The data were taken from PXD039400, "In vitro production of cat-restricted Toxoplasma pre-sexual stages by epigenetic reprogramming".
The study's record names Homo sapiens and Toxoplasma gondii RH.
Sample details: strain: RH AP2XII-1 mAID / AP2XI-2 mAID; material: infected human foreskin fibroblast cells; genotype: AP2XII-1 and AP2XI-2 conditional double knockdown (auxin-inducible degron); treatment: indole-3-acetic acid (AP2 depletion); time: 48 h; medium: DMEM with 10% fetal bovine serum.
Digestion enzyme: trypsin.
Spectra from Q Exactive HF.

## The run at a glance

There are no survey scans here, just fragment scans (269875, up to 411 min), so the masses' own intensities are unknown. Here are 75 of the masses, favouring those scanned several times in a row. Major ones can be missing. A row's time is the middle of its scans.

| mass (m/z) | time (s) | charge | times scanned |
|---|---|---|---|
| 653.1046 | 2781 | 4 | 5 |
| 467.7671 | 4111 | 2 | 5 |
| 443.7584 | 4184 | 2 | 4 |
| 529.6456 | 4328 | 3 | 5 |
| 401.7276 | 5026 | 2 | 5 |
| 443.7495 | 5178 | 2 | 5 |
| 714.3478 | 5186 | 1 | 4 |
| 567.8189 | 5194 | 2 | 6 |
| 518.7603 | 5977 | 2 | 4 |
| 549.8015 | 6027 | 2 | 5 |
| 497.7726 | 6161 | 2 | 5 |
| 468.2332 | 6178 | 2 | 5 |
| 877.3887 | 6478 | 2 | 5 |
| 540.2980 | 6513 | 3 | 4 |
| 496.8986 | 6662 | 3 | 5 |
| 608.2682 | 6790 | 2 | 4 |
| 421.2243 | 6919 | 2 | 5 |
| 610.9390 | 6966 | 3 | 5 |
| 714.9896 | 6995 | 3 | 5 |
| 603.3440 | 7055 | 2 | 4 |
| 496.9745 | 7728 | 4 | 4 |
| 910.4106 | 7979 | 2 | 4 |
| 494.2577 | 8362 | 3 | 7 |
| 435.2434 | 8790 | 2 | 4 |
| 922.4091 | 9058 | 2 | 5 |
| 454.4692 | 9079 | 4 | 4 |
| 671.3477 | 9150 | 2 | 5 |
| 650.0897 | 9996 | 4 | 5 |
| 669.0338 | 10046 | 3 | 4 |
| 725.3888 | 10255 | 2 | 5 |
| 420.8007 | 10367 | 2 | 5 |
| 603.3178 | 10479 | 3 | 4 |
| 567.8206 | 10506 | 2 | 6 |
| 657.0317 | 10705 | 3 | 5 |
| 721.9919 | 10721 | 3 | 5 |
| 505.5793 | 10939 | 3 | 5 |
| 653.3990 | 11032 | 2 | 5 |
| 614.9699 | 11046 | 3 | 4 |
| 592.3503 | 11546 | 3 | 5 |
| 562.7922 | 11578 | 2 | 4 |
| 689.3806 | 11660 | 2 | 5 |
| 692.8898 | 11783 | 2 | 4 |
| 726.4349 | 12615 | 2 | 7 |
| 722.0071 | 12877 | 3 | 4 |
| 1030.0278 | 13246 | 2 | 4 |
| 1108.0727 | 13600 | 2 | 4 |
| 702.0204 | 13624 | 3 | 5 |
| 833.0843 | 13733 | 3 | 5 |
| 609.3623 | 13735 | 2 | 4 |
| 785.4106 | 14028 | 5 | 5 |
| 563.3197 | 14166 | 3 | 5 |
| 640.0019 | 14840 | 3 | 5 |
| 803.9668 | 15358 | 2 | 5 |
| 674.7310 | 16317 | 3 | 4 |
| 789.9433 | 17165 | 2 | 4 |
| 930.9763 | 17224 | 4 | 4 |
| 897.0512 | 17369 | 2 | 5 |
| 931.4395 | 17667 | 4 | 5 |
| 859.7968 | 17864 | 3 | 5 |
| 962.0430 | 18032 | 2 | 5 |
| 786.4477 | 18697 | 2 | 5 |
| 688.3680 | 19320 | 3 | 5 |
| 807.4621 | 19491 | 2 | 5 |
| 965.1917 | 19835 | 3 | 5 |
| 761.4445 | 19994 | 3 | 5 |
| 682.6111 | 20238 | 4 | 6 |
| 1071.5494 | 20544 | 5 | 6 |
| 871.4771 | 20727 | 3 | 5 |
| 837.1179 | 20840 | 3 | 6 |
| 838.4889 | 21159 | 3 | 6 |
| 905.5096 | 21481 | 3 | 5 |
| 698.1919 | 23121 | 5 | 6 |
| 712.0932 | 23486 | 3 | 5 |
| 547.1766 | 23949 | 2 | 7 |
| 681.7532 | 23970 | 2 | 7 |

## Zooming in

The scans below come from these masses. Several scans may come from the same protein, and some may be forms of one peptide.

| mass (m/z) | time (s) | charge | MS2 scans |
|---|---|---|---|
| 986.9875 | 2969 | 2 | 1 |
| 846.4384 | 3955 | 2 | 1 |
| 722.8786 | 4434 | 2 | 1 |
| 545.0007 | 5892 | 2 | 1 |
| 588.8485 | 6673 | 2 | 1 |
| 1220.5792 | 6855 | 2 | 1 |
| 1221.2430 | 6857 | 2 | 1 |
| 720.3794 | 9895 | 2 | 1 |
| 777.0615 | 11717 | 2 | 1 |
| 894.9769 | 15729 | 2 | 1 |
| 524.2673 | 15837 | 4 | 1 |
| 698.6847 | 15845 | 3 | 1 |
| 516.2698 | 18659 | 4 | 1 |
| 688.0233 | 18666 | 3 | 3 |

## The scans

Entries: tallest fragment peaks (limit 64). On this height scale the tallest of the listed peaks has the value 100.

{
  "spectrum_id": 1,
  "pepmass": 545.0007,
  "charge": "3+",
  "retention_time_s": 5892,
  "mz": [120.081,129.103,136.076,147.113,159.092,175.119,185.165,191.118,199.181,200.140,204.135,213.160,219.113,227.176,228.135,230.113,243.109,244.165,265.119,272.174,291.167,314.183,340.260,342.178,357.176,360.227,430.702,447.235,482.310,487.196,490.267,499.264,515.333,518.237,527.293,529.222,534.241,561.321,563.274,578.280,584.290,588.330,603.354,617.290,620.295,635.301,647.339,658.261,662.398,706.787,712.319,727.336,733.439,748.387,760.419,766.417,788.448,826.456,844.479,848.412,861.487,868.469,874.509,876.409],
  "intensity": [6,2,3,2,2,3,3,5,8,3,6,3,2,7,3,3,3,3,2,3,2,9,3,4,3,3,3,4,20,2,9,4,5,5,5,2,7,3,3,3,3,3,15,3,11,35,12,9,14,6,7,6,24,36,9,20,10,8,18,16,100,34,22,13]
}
Suggested sequence: no reliable match

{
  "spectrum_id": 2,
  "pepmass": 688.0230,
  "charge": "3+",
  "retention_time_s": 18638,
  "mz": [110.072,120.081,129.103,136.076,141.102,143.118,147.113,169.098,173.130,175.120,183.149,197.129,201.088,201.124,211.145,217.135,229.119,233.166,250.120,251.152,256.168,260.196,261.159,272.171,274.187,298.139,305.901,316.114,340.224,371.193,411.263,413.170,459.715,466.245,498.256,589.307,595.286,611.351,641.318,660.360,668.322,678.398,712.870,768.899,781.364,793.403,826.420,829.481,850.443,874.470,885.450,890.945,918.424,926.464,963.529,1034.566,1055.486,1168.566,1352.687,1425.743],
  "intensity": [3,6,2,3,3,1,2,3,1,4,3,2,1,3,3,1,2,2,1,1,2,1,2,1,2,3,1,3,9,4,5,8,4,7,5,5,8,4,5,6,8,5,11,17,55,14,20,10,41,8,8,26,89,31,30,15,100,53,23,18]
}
Suggested sequence: IPAEDLAALIHHWESGFR
Confidence in the match: almost certain
From: Acetyltransferase domain-containing protein (BN1205_070590, V4Z8W7, Toxoplasma gondii)
Annotation: 175.120 y1 | 466.245 y4 | 595.286 y5 | 781.364 y6 | 918.424 y7 | 459.715 y7(2+) | 1055.486 y8 | 1168.566 y9 | 1352.687 y11 | 768.899 y13(2+) | 826.420 y14(2+) | 890.945 y15(2+) | 926.464 y16(2+) | 211.145 b2 | 183.149 a2 | 141.102 internal PA-CO | 169.098 internal PA | 201.088 internal AE | 201.124 internal DL-CO | 229.119 internal DL | 251.152 internal IH | 256.168 internal LAA | 298.139 internal PAE | 316.114 internal AED | 371.193 internal DLAA | 413.170 internal PAED | 110.072 imm(H) | 120.081 imm(F)

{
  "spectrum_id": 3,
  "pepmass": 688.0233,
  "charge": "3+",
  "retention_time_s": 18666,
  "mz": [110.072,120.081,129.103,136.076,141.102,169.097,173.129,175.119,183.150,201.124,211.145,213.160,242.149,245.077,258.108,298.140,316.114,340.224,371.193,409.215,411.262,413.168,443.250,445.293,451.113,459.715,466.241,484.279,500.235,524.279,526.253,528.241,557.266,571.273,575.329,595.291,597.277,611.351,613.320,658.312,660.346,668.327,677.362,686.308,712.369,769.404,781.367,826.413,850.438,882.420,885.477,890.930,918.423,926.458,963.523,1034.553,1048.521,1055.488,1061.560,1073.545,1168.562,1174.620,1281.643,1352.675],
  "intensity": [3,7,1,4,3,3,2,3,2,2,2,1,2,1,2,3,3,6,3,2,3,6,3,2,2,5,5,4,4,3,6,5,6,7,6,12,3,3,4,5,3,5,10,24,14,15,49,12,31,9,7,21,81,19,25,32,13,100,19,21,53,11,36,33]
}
The same precursor as scan 2 and at about the same time. The peaks in common include scan 2's y7, y7(2+), y8, y9, y11, y14(2+), y15(2+) and y16(2+).
Suggested sequence: IPAEDLAALIHHWESGFR
Confidence in the match: almost certain
From: Acetyltransferase domain-containing protein (BN1205_070590, V4Z8W7, Toxoplasma gondii)
Annotation: 175.119 y1 | 466.241 y4 | 595.291 y5 | 298.140 y5(2+) | 781.367 y6 | 918.423 y7 | 459.715 y7(2+) | 1055.488 y8 | 528.241 y8(2+) | 1168.562 y9 | 1281.643 y10 | 1352.675 y11 | 712.369 y12(2+) | 826.413 y14(2+) | 890.930 y15(2+) | 926.458 y16(2+) | 211.145 b2 | 526.253 b5 | 668.327 y11-NH3(2+) | 882.420 y15-NH3(2+) | 183.150 a2 | 141.102 internal PA-CO | 169.097 internal PA | 245.077 internal ED | 316.114 internal AED | 371.193 internal DLAA | 413.168 internal PAED | 110.072 imm(H) | 120.081 imm(F)

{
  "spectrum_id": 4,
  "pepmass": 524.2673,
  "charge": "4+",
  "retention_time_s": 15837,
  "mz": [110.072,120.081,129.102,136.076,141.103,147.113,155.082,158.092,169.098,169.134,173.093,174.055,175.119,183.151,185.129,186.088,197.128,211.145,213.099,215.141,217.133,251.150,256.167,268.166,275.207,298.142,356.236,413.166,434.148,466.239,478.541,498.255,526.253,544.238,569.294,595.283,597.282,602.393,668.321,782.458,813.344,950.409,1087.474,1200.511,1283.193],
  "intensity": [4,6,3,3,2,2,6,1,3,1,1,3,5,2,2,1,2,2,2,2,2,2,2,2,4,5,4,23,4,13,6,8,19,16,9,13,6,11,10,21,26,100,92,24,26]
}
Suggested sequence: IPAEDLAALIHHW(diox)ESGFR
Confidence in the match: about even
From: Acetyltransferase domain-containing protein (BN1205_070590, V4Z8W7, Toxoplasma gondii), if the peptide is right
Annotation: 175.119 y1 | 466.239 y4 | 595.283 y5 | 298.142 y5(2+) | 813.344 y6 | 950.409 y7 | 1087.474 y8 | 544.238 y8(2+) | 211.145 b2 | 526.253 b5 | 158.092 y1-NH3 | 183.151 a2 | 498.255 a5 | 141.103 internal PA-CO | 169.098 internal PA | 185.129 internal LA | 251.150 internal IH | 256.167 internal LAA | 413.166 internal PAED | 110.072 imm(H) | 120.081 imm(F)

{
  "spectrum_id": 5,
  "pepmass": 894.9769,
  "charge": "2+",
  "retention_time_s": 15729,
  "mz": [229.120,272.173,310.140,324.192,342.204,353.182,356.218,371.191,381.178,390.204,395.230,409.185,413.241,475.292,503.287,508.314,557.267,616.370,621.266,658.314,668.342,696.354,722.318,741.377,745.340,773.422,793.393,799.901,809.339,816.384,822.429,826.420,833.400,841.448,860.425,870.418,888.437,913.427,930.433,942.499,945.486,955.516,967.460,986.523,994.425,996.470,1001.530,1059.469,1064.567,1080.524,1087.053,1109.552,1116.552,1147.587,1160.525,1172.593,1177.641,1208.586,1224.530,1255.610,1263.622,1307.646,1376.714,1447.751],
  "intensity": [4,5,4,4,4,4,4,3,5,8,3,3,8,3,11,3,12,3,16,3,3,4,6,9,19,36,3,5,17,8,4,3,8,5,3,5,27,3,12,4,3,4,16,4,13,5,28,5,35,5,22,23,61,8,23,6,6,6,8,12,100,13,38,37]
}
Suggested sequence: EVIALFDLDGTLTEPR
Confidence in the match: almost certain
From: Phosphomannomutase (BN1205_091880, B9PNG1, Toxoplasma gondii)
Annotation: 272.173 y2 | 773.422 y7 | 888.437 y8 | 1001.530 y9 | 1116.552 y10 | 1263.622 y11 | 1376.714 y12 | 1447.751 y13 | 229.120 b2 | 342.204 b3 | 413.241 b4 | 324.192 b3-H2O | 395.230 b4-H2O | 508.314 b5-H2O
Likely co-fragmented peptide: ILEFLPTATLQEVTENASTPDSM(ox)R (3+, m/z 893.78): 356.218 b3 | 409.185 y3 | 503.287 b4 | 616.370 b5 | 621.266 y5 | 722.318 y6 | 994.425 y9

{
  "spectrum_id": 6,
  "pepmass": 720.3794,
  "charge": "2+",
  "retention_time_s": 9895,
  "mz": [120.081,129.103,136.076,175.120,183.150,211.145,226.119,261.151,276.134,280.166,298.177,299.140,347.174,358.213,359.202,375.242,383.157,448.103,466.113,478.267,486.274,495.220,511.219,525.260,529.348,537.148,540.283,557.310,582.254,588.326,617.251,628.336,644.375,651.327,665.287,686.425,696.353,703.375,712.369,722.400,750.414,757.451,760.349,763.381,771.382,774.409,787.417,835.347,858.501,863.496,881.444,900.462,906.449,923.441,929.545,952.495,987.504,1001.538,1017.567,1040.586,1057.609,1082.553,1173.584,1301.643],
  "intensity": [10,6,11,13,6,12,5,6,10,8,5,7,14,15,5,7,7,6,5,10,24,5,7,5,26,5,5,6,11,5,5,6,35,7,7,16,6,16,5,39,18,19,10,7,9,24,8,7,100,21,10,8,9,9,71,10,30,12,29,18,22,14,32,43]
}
Suggested sequence: (pyro)-QAAEQATLDLLQR
Confidence in the match: almost certain
From: Phosphomannomutase (BN1205_091880, B9PNG1, Toxoplasma gondii)
Annotation: 175.120 y1 | 529.348 y4 | 644.375 y5 | 858.501 y7 | 929.545 y8 | 1057.609 y9 | 383.157 b4 | 511.219 b5 | 582.254 b6 | 1040.586 y9-NH3 | 665.287 b7-H2O | 226.119 a3

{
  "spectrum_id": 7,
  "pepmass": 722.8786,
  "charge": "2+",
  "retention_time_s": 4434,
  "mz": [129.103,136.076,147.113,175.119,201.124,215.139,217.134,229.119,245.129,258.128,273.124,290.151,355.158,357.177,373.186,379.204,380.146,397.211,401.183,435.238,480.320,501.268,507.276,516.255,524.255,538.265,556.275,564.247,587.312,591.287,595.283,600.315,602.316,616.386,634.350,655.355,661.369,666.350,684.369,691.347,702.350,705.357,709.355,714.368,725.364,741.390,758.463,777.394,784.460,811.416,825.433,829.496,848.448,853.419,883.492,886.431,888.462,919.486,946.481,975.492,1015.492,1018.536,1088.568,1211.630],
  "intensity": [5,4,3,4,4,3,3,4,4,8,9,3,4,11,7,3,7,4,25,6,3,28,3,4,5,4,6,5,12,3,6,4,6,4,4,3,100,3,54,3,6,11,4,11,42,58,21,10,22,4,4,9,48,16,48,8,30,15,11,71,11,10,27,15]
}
Suggested sequence: VEQLSFGPPGSGAAK
Confidence in the match: almost certain
From: Acetyltransferase domain-containing protein (BN1205_070590, V4Z8W7, Toxoplasma gondii)
Annotation: 147.113 y1 | 587.312 y7 | 684.369 y8 | 741.390 y9 | 888.462 y10 | 975.492 y11 | 1088.568 y12 | 229.119 b2 | 357.177 b3 | 129.103 y1-H2O | 201.124 a2 | 714.368 precursor-NH3(2+)

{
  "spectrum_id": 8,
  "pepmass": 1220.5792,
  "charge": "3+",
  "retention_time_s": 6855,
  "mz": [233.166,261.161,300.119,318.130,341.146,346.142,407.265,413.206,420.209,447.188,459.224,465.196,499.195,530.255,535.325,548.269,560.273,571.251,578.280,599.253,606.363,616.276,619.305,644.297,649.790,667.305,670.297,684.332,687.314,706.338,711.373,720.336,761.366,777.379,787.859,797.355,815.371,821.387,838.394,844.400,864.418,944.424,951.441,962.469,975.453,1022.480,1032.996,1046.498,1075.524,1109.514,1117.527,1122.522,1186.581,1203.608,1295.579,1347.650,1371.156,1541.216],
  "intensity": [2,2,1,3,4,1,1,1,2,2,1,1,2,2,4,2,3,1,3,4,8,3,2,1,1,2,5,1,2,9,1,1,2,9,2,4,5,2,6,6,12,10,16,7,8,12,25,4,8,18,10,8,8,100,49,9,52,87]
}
Suggested sequence: LFSETPGADPTEAVHAASPSGELVGESASSASAQGSEK selected as M+1
Confidence in the match: highly likely
From: Acetyltransferase domain-containing protein (BN1205_070590, V4Z8W7, Toxoplasma gondii)
Annotation: 420.209 y4 | 548.269 y5 | 619.305 y6 | 706.338 y7 | 777.379 y8 | 864.418 y9 | 951.441 y10 | 1022.480 y11 | 1109.514 y12 | 1295.579 y14 | 1122.522 y24(2+) | 1371.156 y29(2+) | 1541.216 y33(2+) | 261.161 b2 | 578.280 b5 | 530.255 y5-H2O | 838.394 y18-H2O(2+) | 459.224 b4-H2O | 560.273 b5-H2O | 233.166 a2 | 300.119 internal SET-H2O | 318.130 internal SET | 341.146 internal PGAD

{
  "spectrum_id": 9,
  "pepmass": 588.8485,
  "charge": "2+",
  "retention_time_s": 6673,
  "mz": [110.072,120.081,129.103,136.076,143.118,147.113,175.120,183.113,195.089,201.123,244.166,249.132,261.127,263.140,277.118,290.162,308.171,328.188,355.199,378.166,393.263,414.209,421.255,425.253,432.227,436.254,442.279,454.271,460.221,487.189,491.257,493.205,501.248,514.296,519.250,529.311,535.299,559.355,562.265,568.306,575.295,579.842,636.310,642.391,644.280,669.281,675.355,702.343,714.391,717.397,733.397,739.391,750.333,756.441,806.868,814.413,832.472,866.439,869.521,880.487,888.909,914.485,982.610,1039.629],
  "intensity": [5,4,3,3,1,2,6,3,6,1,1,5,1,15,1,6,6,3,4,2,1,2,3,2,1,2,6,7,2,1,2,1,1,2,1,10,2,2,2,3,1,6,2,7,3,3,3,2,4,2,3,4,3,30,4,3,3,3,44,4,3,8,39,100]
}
Suggested sequence: HGLLNLSPIGR
Confidence in the match: almost certain
From: Phosphomannomutase (BN1205_091880, B9PNG1, Toxoplasma gondii)
Annotation: 175.120 y1 | 442.279 y4 | 529.311 y5 | 642.391 y6 | 756.441 y7 | 869.521 y8 | 982.610 y9 | 1039.629 y10 | 195.089 b2 | 308.171 b3 | 421.255 b4 | 535.299 b5 | 832.472 b8 | 425.253 y4-NH3 | 290.162 b3-H2O | 717.397 b7-H2O | 393.263 a4 | 579.842 precursor-H2O(2+) | 183.113 internal LS-H2O | 201.123 internal LS | 355.199 internal SPIG | 110.072 imm(H)

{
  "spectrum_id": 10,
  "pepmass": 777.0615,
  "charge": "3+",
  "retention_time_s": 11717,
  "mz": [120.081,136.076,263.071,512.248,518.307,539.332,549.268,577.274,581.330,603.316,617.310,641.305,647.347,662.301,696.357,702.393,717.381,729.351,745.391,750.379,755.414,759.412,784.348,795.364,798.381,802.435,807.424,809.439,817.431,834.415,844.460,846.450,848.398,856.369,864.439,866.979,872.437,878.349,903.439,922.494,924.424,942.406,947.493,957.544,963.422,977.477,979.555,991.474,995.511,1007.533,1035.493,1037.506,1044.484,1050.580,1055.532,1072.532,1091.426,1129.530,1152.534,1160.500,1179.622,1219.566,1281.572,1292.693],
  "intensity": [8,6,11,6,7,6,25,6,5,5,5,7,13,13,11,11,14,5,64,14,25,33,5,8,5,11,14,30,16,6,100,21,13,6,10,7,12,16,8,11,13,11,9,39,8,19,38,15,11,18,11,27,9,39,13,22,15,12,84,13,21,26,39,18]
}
Suggested sequence: KEGYAPVVLPLGIHEQFDDEA selected as M+2
Confidence in the match: highly likely
From: Acetyltransferase domain-containing protein (BN1205_070590, V4Z8W7, Toxoplasma gondii)
Annotation: 1160.500 y10 | 549.268 b5 | 745.391 b7 | 844.460 b8 | 957.544 b9 | 518.307 internal PLGIH | 120.081 imm(F) | 136.076 imm(Y)

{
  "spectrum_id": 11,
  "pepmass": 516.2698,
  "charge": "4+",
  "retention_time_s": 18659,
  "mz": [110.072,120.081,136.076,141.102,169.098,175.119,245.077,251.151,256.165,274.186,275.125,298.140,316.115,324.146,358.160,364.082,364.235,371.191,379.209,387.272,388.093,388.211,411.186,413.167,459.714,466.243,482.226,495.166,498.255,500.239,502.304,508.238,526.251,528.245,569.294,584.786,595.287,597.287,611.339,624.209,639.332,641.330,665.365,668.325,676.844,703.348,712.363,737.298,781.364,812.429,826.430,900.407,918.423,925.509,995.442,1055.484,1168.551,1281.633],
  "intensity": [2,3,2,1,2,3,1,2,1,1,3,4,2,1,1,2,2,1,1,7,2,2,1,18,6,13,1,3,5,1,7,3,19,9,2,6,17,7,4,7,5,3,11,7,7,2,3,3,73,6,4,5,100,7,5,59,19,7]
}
Same neutral mass as scan 3, at another charge and at about the same time. The peaks in common include scan 3's y7, y7(2+), y8, y8(2+), y9, y10, y12(2+) and y14(2+).
Suggested sequence: IPAEDLAALIHHWESGFR
Confidence in the match: almost certain
From: Acetyltransferase domain-containing protein (BN1205_070590, V4Z8W7, Toxoplasma gondii)
Annotation: 175.119 y1 | 379.209 y3 | 466.243 y4 | 595.287 y5 | 298.140 y5(2+) | 781.364 y6 | 918.423 y7 | 459.714 y7(2+) | 1055.484 y8 | 528.245 y8(2+) | 1168.551 y9 | 584.786 y9(2+) | 1281.633 y10 | 641.330 y10(2+) | 676.844 y11(2+) | 712.363 y12(2+) | 826.430 y14(2+) | 526.251 b5 | 639.332 b6 | 900.407 y7-H2O | 668.325 y11-NH3(2+) | 703.348 y12-H2O(2+) | 508.238 b5-H2O | 498.255 a5 | 611.339 a6 | 141.102 internal PA-CO | 169.098 internal PA | 245.077 internal ED | 251.151 internal IH | 256.165 internal LAA | 275.125 internal HH | 316.115 internal AED | 324.146 internal HW | 358.160 internal EDL | 364.235 internal LIH | 371.191 internal DLAA | 388.211 internal IHH | 413.167 internal PAED | 597.287 internal PAEDLA | 110.072 imm(H) | 120.081 imm(F)

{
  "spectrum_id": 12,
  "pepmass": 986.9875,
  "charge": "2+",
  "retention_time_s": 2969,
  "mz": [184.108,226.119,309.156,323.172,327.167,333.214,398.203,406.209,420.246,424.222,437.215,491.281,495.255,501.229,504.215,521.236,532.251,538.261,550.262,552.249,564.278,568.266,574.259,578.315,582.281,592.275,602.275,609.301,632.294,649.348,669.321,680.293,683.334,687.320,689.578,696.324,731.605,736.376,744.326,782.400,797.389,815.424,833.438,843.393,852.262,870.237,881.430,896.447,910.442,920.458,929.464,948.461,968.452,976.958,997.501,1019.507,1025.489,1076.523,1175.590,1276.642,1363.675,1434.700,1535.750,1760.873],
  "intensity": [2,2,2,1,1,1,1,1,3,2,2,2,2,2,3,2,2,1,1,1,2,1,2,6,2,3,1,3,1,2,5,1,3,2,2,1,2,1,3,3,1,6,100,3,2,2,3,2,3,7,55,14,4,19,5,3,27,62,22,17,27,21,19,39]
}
Suggested sequence: NPPQTASTVGADPSASASSVK selected as M+1
Confidence in the match: almost certain
From: Acetyltransferase domain-containing protein (BN1205_070590, V4Z8W7, Toxoplasma gondii)
Annotation: 333.214 y3 | 420.246 y4 | 491.281 y5 | 578.315 y6 | 649.348 y7 | 736.376 y8 | 833.438 y9 | 948.461 y10 | 1019.507 y11 | 1076.523 y12 | 1175.590 y13 | 1276.642 y14 | 1363.675 y15 | 1434.700 y16 | 1535.750 y17 | 1760.873 y19 | 929.464 y20(2+) | 309.156 b3 | 437.215 b4 | 538.261 b5 | 609.301 b6 | 696.324 b7 | 797.389 b8 | 896.447 b9 | 815.424 y9-H2O | 920.458 y20-H2O(2+) | 521.236 b5-NH3 | 592.275 b6-NH3 | 184.108 a2 | 226.119 internal PQ | 323.172 internal PPQ | 327.167 internal PQT | 398.203 internal PQTA | 424.222 internal PPQT | 495.255 internal PPQTA | 501.229 internal PSASAS

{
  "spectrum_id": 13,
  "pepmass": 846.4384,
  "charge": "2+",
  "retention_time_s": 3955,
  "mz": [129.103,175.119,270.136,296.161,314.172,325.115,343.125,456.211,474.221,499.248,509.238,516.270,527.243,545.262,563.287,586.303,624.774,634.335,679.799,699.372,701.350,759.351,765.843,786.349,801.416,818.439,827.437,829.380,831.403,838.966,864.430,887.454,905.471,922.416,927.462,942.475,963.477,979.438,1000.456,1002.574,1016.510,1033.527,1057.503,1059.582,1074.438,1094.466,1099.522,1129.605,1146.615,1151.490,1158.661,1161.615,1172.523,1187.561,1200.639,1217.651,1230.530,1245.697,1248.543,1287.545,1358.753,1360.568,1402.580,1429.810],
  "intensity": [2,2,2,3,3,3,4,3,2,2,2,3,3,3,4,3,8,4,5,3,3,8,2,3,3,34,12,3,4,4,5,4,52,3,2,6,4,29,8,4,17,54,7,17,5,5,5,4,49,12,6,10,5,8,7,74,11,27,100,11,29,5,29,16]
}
Suggested sequence: ADSSIALQSPSSTIASR selected as M+1
Confidence in the match: highly likely
From: Acetyltransferase domain-containing protein (BN1205_070590, V4Z8W7, Toxoplasma gondii)
Annotation: 175.119 y1 | 818.439 y8 | 905.471 y9 | 1033.527 y10 | 1146.615 y11 | 1217.651 y12 | 474.221 b5 | 545.262 b6 | 801.416 y8-NH3 | 887.454 y9-H2O | 1016.510 y10-NH3 | 343.125 b4-H2O | 456.211 b5-H2O | 527.243 b6-H2O

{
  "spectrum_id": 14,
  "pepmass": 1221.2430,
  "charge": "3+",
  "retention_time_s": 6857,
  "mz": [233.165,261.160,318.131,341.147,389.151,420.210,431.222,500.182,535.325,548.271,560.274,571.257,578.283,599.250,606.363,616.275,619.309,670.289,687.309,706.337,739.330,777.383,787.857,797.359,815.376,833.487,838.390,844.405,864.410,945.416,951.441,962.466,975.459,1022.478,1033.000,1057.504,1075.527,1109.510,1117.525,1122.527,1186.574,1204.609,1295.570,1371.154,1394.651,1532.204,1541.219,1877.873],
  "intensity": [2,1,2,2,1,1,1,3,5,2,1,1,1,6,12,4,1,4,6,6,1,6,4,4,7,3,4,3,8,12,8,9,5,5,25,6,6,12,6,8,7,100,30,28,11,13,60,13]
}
Suggested sequence: LFSETPGADPTEAVHAASPSGELVGESASSASAQGSEK selected as M+3
Confidence in the match: highly likely
From: Acetyltransferase domain-containing protein (BN1205_070590, V4Z8W7, Toxoplasma gondii)
Annotation: 420.210 y4 | 548.271 y5 | 619.309 y6 | 706.337 y7 | 777.383 y8 | 864.410 y9 | 951.441 y10 | 1022.478 y11 | 1109.510 y12 | 1295.570 y14 | 1394.651 y15 | 1877.873 y20 | 1122.527 y24(2+) | 1371.154 y29(2+) | 1541.219 y33(2+) | 261.160 b2 | 578.283 b5 | 838.390 y18-H2O(2+) | 1532.204 y33-H2O(2+) | 560.274 b5-H2O | 233.165 a2 | 318.131 internal SET | 341.147 internal PGAD

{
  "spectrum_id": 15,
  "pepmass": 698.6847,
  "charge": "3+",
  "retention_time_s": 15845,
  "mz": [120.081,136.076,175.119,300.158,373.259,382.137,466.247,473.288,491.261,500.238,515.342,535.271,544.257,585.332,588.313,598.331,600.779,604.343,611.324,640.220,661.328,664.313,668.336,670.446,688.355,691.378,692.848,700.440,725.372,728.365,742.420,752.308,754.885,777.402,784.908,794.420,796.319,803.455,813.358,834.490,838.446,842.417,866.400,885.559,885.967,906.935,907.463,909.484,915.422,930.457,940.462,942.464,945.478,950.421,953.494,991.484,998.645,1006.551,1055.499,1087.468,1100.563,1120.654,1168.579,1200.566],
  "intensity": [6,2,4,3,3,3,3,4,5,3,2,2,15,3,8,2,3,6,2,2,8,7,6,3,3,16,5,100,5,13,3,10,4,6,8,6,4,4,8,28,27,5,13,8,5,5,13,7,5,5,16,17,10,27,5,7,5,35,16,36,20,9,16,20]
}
Compared with scan 11, this peptide measures about 31.98 Da heavier. Recurring here: scan 11's y1 and y4. Moved by the same mass, divided by the ion's charge: scan 11's y6 to 813.358, y7 to 950.421, y8 to 1087.468, y9(2+) to 600.779, y11(2+) to 692.848.
Suggested sequence: IPAEDLAALIHHW(diox)ESGFR
Confidence in the match: highly likely
From: Acetyltransferase domain-containing protein (BN1205_070590, V4Z8W7, Toxoplasma gondii)
Annotation: 175.119 y1 | 466.247 y4 | 813.358 y6 | 950.421 y7 | 1087.468 y8 | 1200.566 y9 | 600.779 y9(2+) | 692.848 y11(2+) | 728.365 y12(2+) | 784.908 y13(2+) | 842.417 y14(2+) | 906.935 y15(2+) | 942.464 y16(2+) | 796.319 y6-NH3 | 300.158 internal DLA | 120.081 imm(F)

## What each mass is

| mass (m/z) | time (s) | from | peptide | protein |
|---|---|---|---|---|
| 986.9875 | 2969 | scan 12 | NPPQTASTVGADPSASASSVK selected as M+1 | Acetyltransferase domain-containing protein (V4Z8W7) |
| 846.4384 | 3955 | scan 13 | ADSSIALQSPSSTIASR selected as M+1 | Acetyltransferase domain-containing protein (V4Z8W7) |
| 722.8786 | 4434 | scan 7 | VEQLSFGPPGSGAAK | Acetyltransferase domain-containing protein (V4Z8W7) |
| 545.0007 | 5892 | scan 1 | unknown | - |
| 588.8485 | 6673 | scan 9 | HGLLNLSPIGR | Phosphomannomutase (B9PNG1) |
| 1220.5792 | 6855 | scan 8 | LFSETPGADPTEAVHAASPSGELVGESASSASAQGSEK selected as M+1 | Acetyltransferase domain-containing protein (V4Z8W7) |
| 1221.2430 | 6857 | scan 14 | LFSETPGADPTEAVHAASPSGELVGESASSASAQGSEK selected as M+3 | Acetyltransferase domain-containing protein (V4Z8W7) |
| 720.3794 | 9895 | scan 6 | (pyro)-QAAEQATLDLLQR | Phosphomannomutase (B9PNG1) |
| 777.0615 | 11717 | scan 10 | KEGYAPVVLPLGIHEQFDDEA selected as M+2 | Acetyltransferase domain-containing protein (V4Z8W7) |
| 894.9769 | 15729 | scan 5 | EVIALFDLDGTLTEPR | Phosphomannomutase (B9PNG1) |
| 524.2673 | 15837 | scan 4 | IPAEDLAALIHHW(diox)ESGFR (only a guess) | Acetyltransferase domain-containing protein (V4Z8W7), if the peptide is right |
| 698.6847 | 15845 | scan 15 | IPAEDLAALIHHW(diox)ESGFR | Acetyltransferase domain-containing protein (V4Z8W7) |
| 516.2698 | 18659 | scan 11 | IPAEDLAALIHHWESGFR | Acetyltransferase domain-containing protein (V4Z8W7) |
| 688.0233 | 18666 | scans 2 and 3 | IPAEDLAALIHHWESGFR | Acetyltransferase domain-containing protein (V4Z8W7) |

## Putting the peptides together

- Scans 2, 3, 7, 8, 10, 11, 12, 13, 14 and 15: 6 peptides of Acetyltransferase domain-containing protein (BN1205_070590, V4Z8W7, Toxoplasma gondii). These scans cover residues 143-159, 367-381, 501-518, 593-613, 635-672 and 803-823 of its 823 residues. Scan 4 may belong here too.
- Scans 5, 6 and 9: 3 peptides of Phosphomannomutase (BN1205_091880, B9PNG1, Toxoplasma gondii). These scans cover residues 18-46 and 136-146 of its 259 residues.